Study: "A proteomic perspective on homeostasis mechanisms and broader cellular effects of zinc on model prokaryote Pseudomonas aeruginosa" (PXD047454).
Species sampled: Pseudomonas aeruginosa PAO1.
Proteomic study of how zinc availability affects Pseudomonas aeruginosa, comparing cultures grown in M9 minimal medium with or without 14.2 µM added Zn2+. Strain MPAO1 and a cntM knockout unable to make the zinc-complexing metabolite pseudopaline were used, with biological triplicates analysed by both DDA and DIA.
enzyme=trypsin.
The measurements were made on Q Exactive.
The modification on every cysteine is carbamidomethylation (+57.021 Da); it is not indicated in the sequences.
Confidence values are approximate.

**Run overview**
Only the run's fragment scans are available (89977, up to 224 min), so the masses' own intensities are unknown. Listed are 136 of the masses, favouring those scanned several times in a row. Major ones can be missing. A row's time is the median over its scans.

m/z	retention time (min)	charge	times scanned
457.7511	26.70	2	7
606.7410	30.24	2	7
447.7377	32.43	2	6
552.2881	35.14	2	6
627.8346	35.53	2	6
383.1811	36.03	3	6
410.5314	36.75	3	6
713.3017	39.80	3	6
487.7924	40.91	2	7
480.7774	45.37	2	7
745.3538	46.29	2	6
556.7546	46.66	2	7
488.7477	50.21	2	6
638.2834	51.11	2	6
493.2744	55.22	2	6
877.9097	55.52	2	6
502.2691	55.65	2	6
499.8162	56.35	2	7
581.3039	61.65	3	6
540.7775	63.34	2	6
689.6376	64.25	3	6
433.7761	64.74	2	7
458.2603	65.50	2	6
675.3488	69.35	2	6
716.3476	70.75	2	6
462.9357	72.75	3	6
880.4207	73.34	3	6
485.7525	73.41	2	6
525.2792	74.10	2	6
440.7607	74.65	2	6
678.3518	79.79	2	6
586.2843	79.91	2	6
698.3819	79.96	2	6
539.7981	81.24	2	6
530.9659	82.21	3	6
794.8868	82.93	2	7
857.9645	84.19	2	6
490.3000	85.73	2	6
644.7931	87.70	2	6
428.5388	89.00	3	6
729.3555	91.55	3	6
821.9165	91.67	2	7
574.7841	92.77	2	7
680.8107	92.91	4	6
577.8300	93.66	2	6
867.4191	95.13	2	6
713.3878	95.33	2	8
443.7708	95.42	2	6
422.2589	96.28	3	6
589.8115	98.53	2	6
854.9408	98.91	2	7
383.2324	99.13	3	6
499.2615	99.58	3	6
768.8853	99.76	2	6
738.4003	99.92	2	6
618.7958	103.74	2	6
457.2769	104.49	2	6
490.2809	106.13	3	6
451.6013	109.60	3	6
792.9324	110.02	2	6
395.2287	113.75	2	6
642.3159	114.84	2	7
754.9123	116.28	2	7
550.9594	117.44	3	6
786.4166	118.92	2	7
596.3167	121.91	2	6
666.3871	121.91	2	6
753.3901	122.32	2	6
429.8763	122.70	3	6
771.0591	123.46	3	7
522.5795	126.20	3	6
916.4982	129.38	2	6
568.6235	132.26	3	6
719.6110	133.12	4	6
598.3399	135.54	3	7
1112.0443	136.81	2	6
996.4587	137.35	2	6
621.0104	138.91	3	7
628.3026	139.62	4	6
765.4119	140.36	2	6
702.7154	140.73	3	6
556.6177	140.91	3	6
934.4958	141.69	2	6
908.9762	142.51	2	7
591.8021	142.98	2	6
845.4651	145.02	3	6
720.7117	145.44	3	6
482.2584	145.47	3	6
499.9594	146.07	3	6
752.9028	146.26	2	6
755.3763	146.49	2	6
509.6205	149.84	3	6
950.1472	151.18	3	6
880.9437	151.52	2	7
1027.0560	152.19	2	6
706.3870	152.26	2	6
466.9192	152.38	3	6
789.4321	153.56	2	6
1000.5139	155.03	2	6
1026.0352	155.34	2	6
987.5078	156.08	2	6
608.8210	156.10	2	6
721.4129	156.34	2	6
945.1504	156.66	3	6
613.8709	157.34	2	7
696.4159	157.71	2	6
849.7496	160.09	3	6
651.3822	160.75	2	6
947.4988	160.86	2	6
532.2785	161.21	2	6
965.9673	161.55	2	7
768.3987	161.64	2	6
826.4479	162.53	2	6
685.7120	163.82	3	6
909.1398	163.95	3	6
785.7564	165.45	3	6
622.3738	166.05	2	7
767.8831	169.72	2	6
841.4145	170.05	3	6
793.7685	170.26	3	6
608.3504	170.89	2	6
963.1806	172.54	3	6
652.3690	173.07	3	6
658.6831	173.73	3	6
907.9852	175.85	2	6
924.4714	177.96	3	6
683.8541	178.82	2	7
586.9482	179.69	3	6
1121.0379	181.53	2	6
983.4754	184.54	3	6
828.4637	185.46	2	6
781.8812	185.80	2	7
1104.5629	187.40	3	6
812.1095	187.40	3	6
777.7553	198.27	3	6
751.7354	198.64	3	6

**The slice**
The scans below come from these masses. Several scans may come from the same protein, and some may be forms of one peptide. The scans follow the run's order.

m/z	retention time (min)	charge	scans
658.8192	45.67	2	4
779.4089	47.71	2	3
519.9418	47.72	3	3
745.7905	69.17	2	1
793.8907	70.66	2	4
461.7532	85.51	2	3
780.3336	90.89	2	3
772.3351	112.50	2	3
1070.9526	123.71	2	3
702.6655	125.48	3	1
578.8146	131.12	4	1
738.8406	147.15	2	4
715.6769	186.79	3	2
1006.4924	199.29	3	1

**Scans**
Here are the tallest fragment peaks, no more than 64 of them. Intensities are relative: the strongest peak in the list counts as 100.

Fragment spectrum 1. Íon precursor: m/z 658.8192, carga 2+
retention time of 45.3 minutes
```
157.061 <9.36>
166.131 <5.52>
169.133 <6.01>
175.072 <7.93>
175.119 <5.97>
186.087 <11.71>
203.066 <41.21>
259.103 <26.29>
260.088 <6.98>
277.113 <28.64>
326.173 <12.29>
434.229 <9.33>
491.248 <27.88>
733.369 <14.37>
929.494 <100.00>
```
Marked peaks:
* 929.494 = y9
* 203.066 = b2
* 491.248 = y5
* 733.369 = y7
* 326.173 = int. PVE
* 186.087 = int. GQ
* 434.229 = y4
* 175.072 = a2
* 260.088 = b3
Assignment: SDGQPVEIGGTEK - firm, 99%

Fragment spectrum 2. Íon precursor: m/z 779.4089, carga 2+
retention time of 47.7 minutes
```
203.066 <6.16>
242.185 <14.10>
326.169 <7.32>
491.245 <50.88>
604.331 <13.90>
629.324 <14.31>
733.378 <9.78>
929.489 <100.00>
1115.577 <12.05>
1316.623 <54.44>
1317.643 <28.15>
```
Against scan 1, this peptide measures about 241.18 Da heavier. The peaks in common include that scan's y5, y7 and y9.
Marked peaks:
* 929.489 = y9
* 1316.623 = y13
* 491.245 = y5
* 629.324 = b6
* 242.185 = b2
* 604.331 = y6
* 733.378 = y7
* 326.169 = int. PVE
* 203.066 = int. SD
Assignment: LKSDGQPVEIGGTEK - good, 90%

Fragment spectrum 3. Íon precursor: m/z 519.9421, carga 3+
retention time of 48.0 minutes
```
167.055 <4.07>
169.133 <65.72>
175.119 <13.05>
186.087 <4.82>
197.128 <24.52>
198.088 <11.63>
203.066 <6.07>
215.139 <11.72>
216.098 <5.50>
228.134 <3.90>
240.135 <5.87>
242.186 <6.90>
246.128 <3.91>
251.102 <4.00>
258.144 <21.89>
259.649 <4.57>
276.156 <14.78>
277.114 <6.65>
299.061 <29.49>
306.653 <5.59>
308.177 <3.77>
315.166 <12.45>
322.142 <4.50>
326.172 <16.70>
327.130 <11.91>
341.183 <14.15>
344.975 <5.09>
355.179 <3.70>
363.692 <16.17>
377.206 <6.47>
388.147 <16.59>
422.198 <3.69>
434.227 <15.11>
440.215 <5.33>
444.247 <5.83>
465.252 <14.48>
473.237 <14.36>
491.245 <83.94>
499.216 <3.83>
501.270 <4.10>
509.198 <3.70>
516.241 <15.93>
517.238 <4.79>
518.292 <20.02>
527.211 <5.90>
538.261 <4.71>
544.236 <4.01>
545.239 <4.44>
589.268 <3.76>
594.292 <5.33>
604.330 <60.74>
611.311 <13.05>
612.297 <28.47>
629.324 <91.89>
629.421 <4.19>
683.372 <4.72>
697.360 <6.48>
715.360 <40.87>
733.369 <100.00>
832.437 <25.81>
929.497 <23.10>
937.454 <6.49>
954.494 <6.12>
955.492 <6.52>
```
Same neutral mass as scan 2, at another charge and at about the same time. Recurring here: scan 2's b2, b6, y5, y6, y7 and y9.
Marked peaks:
* 733.369 = y7
* 629.324 = b6
* 491.245 = y5
* 169.133 = int. PV-CO
* 604.330 = y6
* 715.360 = y7-H2O
* 612.297 = b6-NH3
* 832.437 = y8
* 197.128 = int. PV
* 929.497 = y9
* 258.144 = y2-H2O
* 326.172 = int. PVE
* 388.147 = int. SDGQ
* 363.692 = b7++
* 434.227 = y4
* 276.156 = y2
* 465.252 = y9++
* 473.237 = y5-H2O
* 611.311 = b6-H2O
* 315.166 = b6++
* 198.088 = int. GGT-H2O
* 242.186 = b2
* 955.492 = b9 isotope
* 937.454 = b9-NH3
* 697.360 = b14-H2O++
* 377.206 = y3
* 954.494 = b9
* 203.066 = int. SD
* 444.247 = b4
* 306.653 = b6-NH3++
* 216.098 = int. GGT
* 186.087 = int. GQ
* 501.270 = b5
* 246.128 = y5++
* 228.134 = int. IGG
* 355.179 = b7-NH3++
Assignment: LKSDGQPVEIGGTEK - firm, 99%

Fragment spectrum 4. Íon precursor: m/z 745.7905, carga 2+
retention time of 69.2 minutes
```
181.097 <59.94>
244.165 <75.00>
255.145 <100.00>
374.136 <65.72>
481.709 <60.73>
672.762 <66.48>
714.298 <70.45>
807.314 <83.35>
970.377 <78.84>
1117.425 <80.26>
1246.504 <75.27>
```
Marked peaks:
* 807.314 = y6
* 1117.425 = y8
* 970.377 = y7
* 1246.504 = y9
* 244.165 = y2
* 374.136 = b3
* 181.097 = b2-CH4SO
Assignment: M(ox)PEFYECNCPK - firm, 99%

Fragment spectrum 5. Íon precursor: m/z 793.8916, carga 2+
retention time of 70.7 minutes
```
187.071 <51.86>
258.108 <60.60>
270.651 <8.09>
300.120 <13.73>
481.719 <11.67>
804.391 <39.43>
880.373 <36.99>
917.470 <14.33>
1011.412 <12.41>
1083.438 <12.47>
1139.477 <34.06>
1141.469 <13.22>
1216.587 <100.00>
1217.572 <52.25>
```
Marked peaks:
* 1216.587 = y11
* 258.108 = b3
* 187.071 = b2
* 804.391 = y7
* 917.470 = y8
* 300.120 = int. PSD
Assignment: GEALPSDLSTGQQQR - good, 90%

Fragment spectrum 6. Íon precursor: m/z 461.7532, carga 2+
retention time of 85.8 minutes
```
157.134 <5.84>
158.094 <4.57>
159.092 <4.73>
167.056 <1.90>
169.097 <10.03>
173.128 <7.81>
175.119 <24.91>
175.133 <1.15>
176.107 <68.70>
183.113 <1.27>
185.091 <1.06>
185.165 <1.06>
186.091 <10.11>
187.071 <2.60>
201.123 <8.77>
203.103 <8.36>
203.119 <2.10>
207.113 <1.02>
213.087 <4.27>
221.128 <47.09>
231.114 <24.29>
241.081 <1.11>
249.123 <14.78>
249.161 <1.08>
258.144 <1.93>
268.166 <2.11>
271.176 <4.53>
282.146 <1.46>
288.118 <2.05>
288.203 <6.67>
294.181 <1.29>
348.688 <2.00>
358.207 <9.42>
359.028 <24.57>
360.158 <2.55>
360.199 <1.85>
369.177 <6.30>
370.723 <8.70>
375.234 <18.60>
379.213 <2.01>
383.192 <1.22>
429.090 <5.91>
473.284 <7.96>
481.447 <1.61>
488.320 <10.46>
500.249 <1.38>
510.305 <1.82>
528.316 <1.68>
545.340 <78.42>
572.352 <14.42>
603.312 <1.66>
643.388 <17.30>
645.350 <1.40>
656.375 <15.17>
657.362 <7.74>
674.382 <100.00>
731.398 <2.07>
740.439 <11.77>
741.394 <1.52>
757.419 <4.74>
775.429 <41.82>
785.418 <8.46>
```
Marked peaks:
* 674.382 = y6
* 545.340 = y5
* 221.128 = a2
* 775.429 = y7
* 175.119 = y1
* 231.114 = b2-H2O
* 375.234 = y3
* 656.375 = y6-H2O
* 249.123 = b2
* 488.320 = y4
* 358.207 = y3-NH3
* 201.123 = int. LS
* 173.128 = int. LS-CO
* 288.203 = y2
* 757.419 = y7-H2O
* 158.094 = y1-NH3
* 271.176 = y2-NH3
* 187.071 = int. EG
* 360.158 = b3-H2O
* 288.118 = int. TEG
* 379.213 = y7-H2O++
* 258.144 = int. GLS
* 528.316 = y5-NH3
* 183.113 = int. LS-H2O
Assignment: FTEGLSIR - firm, 99%

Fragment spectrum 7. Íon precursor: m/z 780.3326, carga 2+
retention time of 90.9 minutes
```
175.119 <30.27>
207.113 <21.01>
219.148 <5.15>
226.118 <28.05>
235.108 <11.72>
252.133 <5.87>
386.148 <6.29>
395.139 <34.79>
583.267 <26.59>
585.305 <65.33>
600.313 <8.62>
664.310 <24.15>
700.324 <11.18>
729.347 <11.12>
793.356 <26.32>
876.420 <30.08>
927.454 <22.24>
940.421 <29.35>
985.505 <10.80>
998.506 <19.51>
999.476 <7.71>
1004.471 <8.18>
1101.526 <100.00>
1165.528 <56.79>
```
Marked peaks:
* 1165.528 = y10
* 395.139 = b3
* 175.119 = y1
* 876.420 = y8-CH4SO
* 940.421 = y8
* 226.118 = int. PQ
* 583.267 = y10++
* 793.356 = y7
* 664.310 = y6
* 207.113 = a2
* 235.108 = b2
* 600.313 = y6-CH4SO
* 386.148 = int. CPQ
Assignment: YACPQFEGGM(ox)LDR - firm, 99%

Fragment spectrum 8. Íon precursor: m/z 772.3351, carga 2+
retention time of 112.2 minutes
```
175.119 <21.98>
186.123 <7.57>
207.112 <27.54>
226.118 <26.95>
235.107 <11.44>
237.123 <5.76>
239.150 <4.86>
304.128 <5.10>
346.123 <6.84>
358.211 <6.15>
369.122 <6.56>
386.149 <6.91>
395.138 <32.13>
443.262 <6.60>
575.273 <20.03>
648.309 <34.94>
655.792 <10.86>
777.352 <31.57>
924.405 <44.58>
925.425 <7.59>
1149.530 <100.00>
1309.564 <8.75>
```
Against scan 7, the neutral mass is about 15.99 Da lighter. The peaks in common include scan 7's b2, b3 and y1. Moved by the same mass, divided by the ion's charge: scan 7's y6 to 648.309, y7 to 777.352, y10 to 1149.530, y10++ to 575.273.
Marked peaks:
* 1149.530 = y10
* 648.309 = y6
* 395.138 = b3
* 777.352 = y7
* 207.112 = a2
* 226.118 = int. PQ
* 175.119 = y1
* 575.273 = y10++
* 235.107 = b2
* 1309.564 = y11
* 386.149 = int. CPQ
Assignment: YACPQFEGGMLDR - good, 90%

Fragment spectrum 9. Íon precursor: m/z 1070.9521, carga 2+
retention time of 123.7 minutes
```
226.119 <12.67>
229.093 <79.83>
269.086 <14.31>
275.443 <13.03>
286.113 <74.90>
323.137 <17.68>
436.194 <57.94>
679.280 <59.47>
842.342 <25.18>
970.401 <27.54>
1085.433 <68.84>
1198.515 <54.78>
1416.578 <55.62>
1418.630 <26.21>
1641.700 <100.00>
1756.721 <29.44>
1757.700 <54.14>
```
Marked peaks:
* 1641.700 = y14
* 229.093 = b2
* 286.113 = b3
* 1085.433 = y9
* 679.280 = y6
* 436.194 = y3
* 1416.578 = y12
* 1198.515 = y10
* 1756.721 = y15
* 970.401 = y8
* 842.342 = y7
* 269.086 = b3-NH3
* 226.119 = int. PQ
Assignment: NNGVDPQSMIDQYGADTCR - firm, 99%

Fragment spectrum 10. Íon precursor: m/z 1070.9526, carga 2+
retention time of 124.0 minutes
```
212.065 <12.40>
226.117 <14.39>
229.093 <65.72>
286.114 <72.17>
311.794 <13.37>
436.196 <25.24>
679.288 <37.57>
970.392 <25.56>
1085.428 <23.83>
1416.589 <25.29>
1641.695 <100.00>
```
Same precursor as scan 9 and at about the same time. The peaks in common include that scan's b2, b3, y3, y9, y12 and y14.
Marked peaks:
* 1641.695 = y14
* 286.114 = b3
* 229.093 = b2
* 1416.589 = y12
* 436.196 = y3
* 1085.428 = y9
* 226.117 = int. PQ
* 212.065 = b2-NH3
Assignment: NNGVDPQSMIDQYGADTCR - good, 90%

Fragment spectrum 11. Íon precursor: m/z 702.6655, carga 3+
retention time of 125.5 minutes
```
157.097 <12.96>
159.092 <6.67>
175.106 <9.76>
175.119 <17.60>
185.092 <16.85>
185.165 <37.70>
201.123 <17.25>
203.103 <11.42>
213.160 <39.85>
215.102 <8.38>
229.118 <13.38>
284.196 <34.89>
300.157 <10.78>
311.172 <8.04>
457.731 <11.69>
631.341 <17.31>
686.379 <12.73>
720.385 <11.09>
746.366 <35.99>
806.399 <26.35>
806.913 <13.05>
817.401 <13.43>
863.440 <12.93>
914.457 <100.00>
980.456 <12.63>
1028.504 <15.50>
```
Marked peaks:
* 914.457 = y8
* 746.366 = y6
* 175.119 = y1
* 631.341 = y5
* 201.123 = int. VE-CO
* 185.092 = b2-H2O
* 1028.504 = y9
* 817.401 = y7
* 229.118 = int. VE
* 457.731 = y8++
* 203.103 = b2
* 175.106 = a2
* 215.102 = int. DV
* 159.092 = imm W
Assignment: TTANGGKDWFNPADVEVER - good, 90%

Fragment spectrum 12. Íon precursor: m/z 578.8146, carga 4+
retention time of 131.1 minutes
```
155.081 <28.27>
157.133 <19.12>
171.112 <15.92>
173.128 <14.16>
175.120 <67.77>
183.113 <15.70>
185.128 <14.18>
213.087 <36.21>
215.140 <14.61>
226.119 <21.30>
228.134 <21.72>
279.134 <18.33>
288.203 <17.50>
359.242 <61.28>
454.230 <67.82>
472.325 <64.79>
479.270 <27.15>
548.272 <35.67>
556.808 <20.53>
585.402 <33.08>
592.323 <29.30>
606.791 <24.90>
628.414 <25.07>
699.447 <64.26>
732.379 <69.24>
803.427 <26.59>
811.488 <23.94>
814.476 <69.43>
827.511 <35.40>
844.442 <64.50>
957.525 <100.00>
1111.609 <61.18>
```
Marked peaks:
* 957.525 = b10
* 732.379 = y7
* 454.230 = int. PGALD
* 844.442 = b9
* 1111.609 = b12
* 548.272 = y5
* 592.323 = y12-H2O++
* 479.270 = b10++
* 803.427 = y8
* 226.119 = int. PGA
* 556.808 = y11-H2O++
* 157.133 = a2
* 185.128 = b2
Assignment: LAHAHVSAGLPGALDVAALSDAQK - good, 90%
Looks chimeric with: ETVQNLIALR/2 at m/z 578.84, with y1 175.120, y2 288.203, y3 359.242, y4 472.325, y6 699.447, y7 827.511

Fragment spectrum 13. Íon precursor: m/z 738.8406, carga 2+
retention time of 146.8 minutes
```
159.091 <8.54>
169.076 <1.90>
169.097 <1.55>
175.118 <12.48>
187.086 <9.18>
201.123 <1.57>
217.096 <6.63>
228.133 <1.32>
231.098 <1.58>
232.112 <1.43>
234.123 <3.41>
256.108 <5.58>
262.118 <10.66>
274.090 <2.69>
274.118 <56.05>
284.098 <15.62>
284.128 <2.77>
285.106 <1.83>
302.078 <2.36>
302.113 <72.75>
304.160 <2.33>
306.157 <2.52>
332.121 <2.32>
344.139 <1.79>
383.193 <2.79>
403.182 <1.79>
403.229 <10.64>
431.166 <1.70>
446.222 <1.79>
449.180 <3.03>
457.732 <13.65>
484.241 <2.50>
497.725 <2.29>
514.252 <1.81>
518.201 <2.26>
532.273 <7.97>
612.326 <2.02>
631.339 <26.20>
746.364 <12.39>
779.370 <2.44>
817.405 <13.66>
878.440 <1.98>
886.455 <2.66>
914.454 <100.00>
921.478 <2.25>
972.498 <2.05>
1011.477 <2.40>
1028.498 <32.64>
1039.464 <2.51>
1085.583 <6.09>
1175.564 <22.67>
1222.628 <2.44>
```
Relative to scan 11, this peptide measures about 629.31 Da lighter. The peaks in common include that scan's y1, y5, y6, y7, y8, y8++ and y9.
Marked peaks:
* 914.454 = y8
* 302.113 = b2
* 274.118 = a2
* 1028.498 = y9
* 631.339 = y5
* 1175.564 = y10
* 284.098 = b2-H2O
* 817.405 = y7
* 457.732 = y8++
* 175.118 = y1
* 746.364 = y6
* 262.118 = int. FN
* 403.229 = y3
* 159.091 = imm W
* 532.273 = y4
* 234.123 = int. FN-CO
* 449.180 = b3
* 383.193 = int. PADV
* 1011.477 = y9-NH3
* 304.160 = y2
* 431.166 = b3-H2O
* 169.097 = int. PA
Assignment: DWFNPADVEVER - firm, 99%

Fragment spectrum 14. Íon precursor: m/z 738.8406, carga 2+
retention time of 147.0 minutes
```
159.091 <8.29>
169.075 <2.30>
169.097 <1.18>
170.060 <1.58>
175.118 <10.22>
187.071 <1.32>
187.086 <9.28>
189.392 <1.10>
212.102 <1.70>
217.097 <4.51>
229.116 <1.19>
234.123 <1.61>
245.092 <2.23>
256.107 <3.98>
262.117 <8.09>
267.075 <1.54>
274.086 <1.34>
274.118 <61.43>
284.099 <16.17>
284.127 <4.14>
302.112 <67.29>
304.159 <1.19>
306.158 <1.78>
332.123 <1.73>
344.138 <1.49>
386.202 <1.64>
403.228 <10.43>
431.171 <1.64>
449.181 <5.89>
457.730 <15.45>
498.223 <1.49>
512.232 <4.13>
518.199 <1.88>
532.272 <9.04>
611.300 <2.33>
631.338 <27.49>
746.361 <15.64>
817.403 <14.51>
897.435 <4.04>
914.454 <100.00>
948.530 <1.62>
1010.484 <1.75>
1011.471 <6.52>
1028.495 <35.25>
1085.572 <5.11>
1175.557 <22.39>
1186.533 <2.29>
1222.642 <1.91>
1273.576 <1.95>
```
The same precursor as scan 13 and at about the same time. Shared peaks include that scan's y4, y5, y6, y7, y8, y8++, y9 and y10.
Marked peaks:
* 914.454 = y8
* 302.112 = b2
* 274.118 = a2
* 1028.495 = y9
* 631.338 = y5
* 1175.557 = y10
* 284.099 = b2-H2O
* 746.361 = y6
* 457.730 = y8++
* 817.403 = y7
* 403.228 = y3
* 175.118 = y1
* 532.272 = y4
* 159.091 = imm W
* 262.117 = int. FN
* 1011.471 = y9-NH3
* 449.181 = b3
* 512.232 = int. PADVE
* 897.435 = y8-NH3
* 611.300 = int. PADVEV
* 1010.484 = y9-H2O
* 212.102 = int. NP
* 431.171 = b3-H2O
* 386.202 = y3-NH3
* 234.123 = int. FN-CO
* 187.071 = int. AD
* 229.116 = int. VE
* 304.159 = y2
* 169.097 = int. PA
Assignment: DWFNPADVEVER - firm, 99%

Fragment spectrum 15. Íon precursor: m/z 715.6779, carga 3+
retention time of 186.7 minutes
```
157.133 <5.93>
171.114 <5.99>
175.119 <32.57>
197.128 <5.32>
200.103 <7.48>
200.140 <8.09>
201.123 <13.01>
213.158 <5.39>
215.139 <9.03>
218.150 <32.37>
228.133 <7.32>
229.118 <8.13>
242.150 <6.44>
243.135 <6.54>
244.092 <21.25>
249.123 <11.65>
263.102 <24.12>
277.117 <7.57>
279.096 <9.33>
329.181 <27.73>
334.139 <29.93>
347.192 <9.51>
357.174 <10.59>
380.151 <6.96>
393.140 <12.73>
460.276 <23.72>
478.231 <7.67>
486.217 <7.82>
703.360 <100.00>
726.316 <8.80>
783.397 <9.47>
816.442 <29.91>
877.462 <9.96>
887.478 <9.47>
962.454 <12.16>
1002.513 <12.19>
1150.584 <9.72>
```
Marked peaks:
* 703.360 = y7
* 218.150 = y2
* 334.139 = int. AFD
* 816.442 = y8
* 329.181 = y3-H2O
* 263.102 = int. FD
* 460.276 = y4
* 244.092 = int. GAD
* 201.123 = y2-NH3
* 393.140 = b3
* 1002.513 = y10
* 357.174 = int. DAIG
* 347.192 = y3
* 887.478 = y9
* 279.096 = b2
* 215.139 = int. LE-CO
* 726.316 = b6
* 229.118 = int. DL
* 200.140 = y2-H2O
* 200.103 = int. QA
* 228.133 = int. NL
* 243.135 = int. LE
* 242.150 = int. AIG
* 171.114 = int. LG
Assignment: YDNLGYQAAFDAIGADLEAK - firm, 99%

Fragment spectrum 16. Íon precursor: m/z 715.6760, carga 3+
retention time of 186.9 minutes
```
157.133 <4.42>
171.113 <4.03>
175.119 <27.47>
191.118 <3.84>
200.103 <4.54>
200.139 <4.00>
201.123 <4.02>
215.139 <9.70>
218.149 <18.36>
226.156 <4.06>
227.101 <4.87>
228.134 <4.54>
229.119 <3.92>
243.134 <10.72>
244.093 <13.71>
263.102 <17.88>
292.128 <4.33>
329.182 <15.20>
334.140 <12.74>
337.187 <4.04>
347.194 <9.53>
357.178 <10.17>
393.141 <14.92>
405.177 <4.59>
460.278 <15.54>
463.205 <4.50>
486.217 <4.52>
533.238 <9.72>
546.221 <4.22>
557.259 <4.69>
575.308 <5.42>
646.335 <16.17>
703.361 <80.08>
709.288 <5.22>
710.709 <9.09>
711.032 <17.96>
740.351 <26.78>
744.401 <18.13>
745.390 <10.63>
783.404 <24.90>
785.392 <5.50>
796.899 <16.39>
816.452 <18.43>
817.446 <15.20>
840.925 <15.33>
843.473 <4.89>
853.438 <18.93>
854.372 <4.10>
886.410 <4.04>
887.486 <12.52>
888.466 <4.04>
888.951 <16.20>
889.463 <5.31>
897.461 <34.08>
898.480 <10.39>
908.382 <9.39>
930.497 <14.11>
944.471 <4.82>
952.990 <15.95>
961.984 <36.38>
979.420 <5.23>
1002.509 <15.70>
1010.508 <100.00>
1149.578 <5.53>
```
The same precursor as scan 15 and at about the same time. Recurring here: that scan's b3, y2, y3, y4, y7, y8, y9 and y10.
Marked peaks:
* 703.361 = y7
* 816.452 = y8
* 218.149 = y2
* 646.335 = y6
* 1002.509 = y10
* 460.278 = y4
* 329.182 = y3-H2O
* 393.141 = b3
* 244.093 = int. GAD
* 334.140 = int. AFD
* 887.486 = y9
* 357.178 = int. DAIG
* 347.194 = y3
* 908.382 = b8-NH3
* 1149.578 = y11
* 575.308 = y5
* 979.420 = b9-NH3
* 709.288 = b6-NH3
* 405.177 = int. AAFD
* 546.221 = b5-NH3
* 854.372 = b7
* 201.123 = y2-NH3
* 200.139 = y2-H2O
Assignment: YDNLGYQAAFDAIGADLEAK - firm, 99%

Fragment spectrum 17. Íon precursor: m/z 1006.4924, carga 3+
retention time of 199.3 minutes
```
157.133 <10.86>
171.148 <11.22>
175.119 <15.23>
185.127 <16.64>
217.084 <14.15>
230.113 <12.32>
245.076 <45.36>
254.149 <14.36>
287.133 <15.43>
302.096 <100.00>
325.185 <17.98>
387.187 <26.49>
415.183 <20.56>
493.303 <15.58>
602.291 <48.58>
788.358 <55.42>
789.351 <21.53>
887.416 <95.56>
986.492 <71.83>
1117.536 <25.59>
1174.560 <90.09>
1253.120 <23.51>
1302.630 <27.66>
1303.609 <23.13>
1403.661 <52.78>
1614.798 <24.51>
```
Marked peaks:
* 302.096 = b3
* 887.416 = y7
* 1174.560 = y10
* 986.492 = y8
* 788.358 = y6
* 1403.661 = y12
* 602.291 = y4
* 245.076 = b2
* 387.187 = a4
* 1117.536 = y9
* 1614.798 = b15
* 415.183 = b4
* 287.133 = int. TQG
* 175.119 = y1
* 217.084 = a2
* 230.113 = int. TQ
Assignment: DEGLVGSDEPFKNLLTQGMVVADTYYR - good, 90%

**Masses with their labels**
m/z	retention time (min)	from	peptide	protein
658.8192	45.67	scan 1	SDGQPVEIGGTEK	leuS
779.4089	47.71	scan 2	LKSDGQPVEIGGTEK	leuS
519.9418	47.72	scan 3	LKSDGQPVEIGGTEK	leuS
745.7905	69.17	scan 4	M(ox)PEFYECNCPK	leuS
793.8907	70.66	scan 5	GEALPSDLSTGQQQR	ftsE
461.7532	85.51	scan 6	FTEGLSIR	leuS
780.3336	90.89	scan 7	YACPQFEGGM(ox)LDR	leuS
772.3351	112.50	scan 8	YACPQFEGGMLDR	leuS
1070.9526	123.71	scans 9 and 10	NNGVDPQSMIDQYGADTCR	leuS
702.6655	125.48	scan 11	TTANGGKDWFNPADVEVER	leuS
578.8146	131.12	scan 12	LAHAHVSAGLPGALDVAALSDAQK	leuS
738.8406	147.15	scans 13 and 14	DWFNPADVEVER	leuS
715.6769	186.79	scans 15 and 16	YDNLGYQAAFDAIGADLEAK	leuS
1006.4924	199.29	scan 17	DEGLVGSDEPFKNLLTQGMVVADTYYR	leuS

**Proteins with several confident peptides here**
- Scans 1, 2, 3, 4, 6, 7, 8, 9, 10, 11, 12, 13, 14, 15, 16 and 17: 11 peptides of Leucine--tRNA ligase (leuS, Q9HX33). These scans cover residues 397-416, 480-490, 515-527, 562-607, 618-632, 638-656, 689-712 and 851-858 of its 873 residues.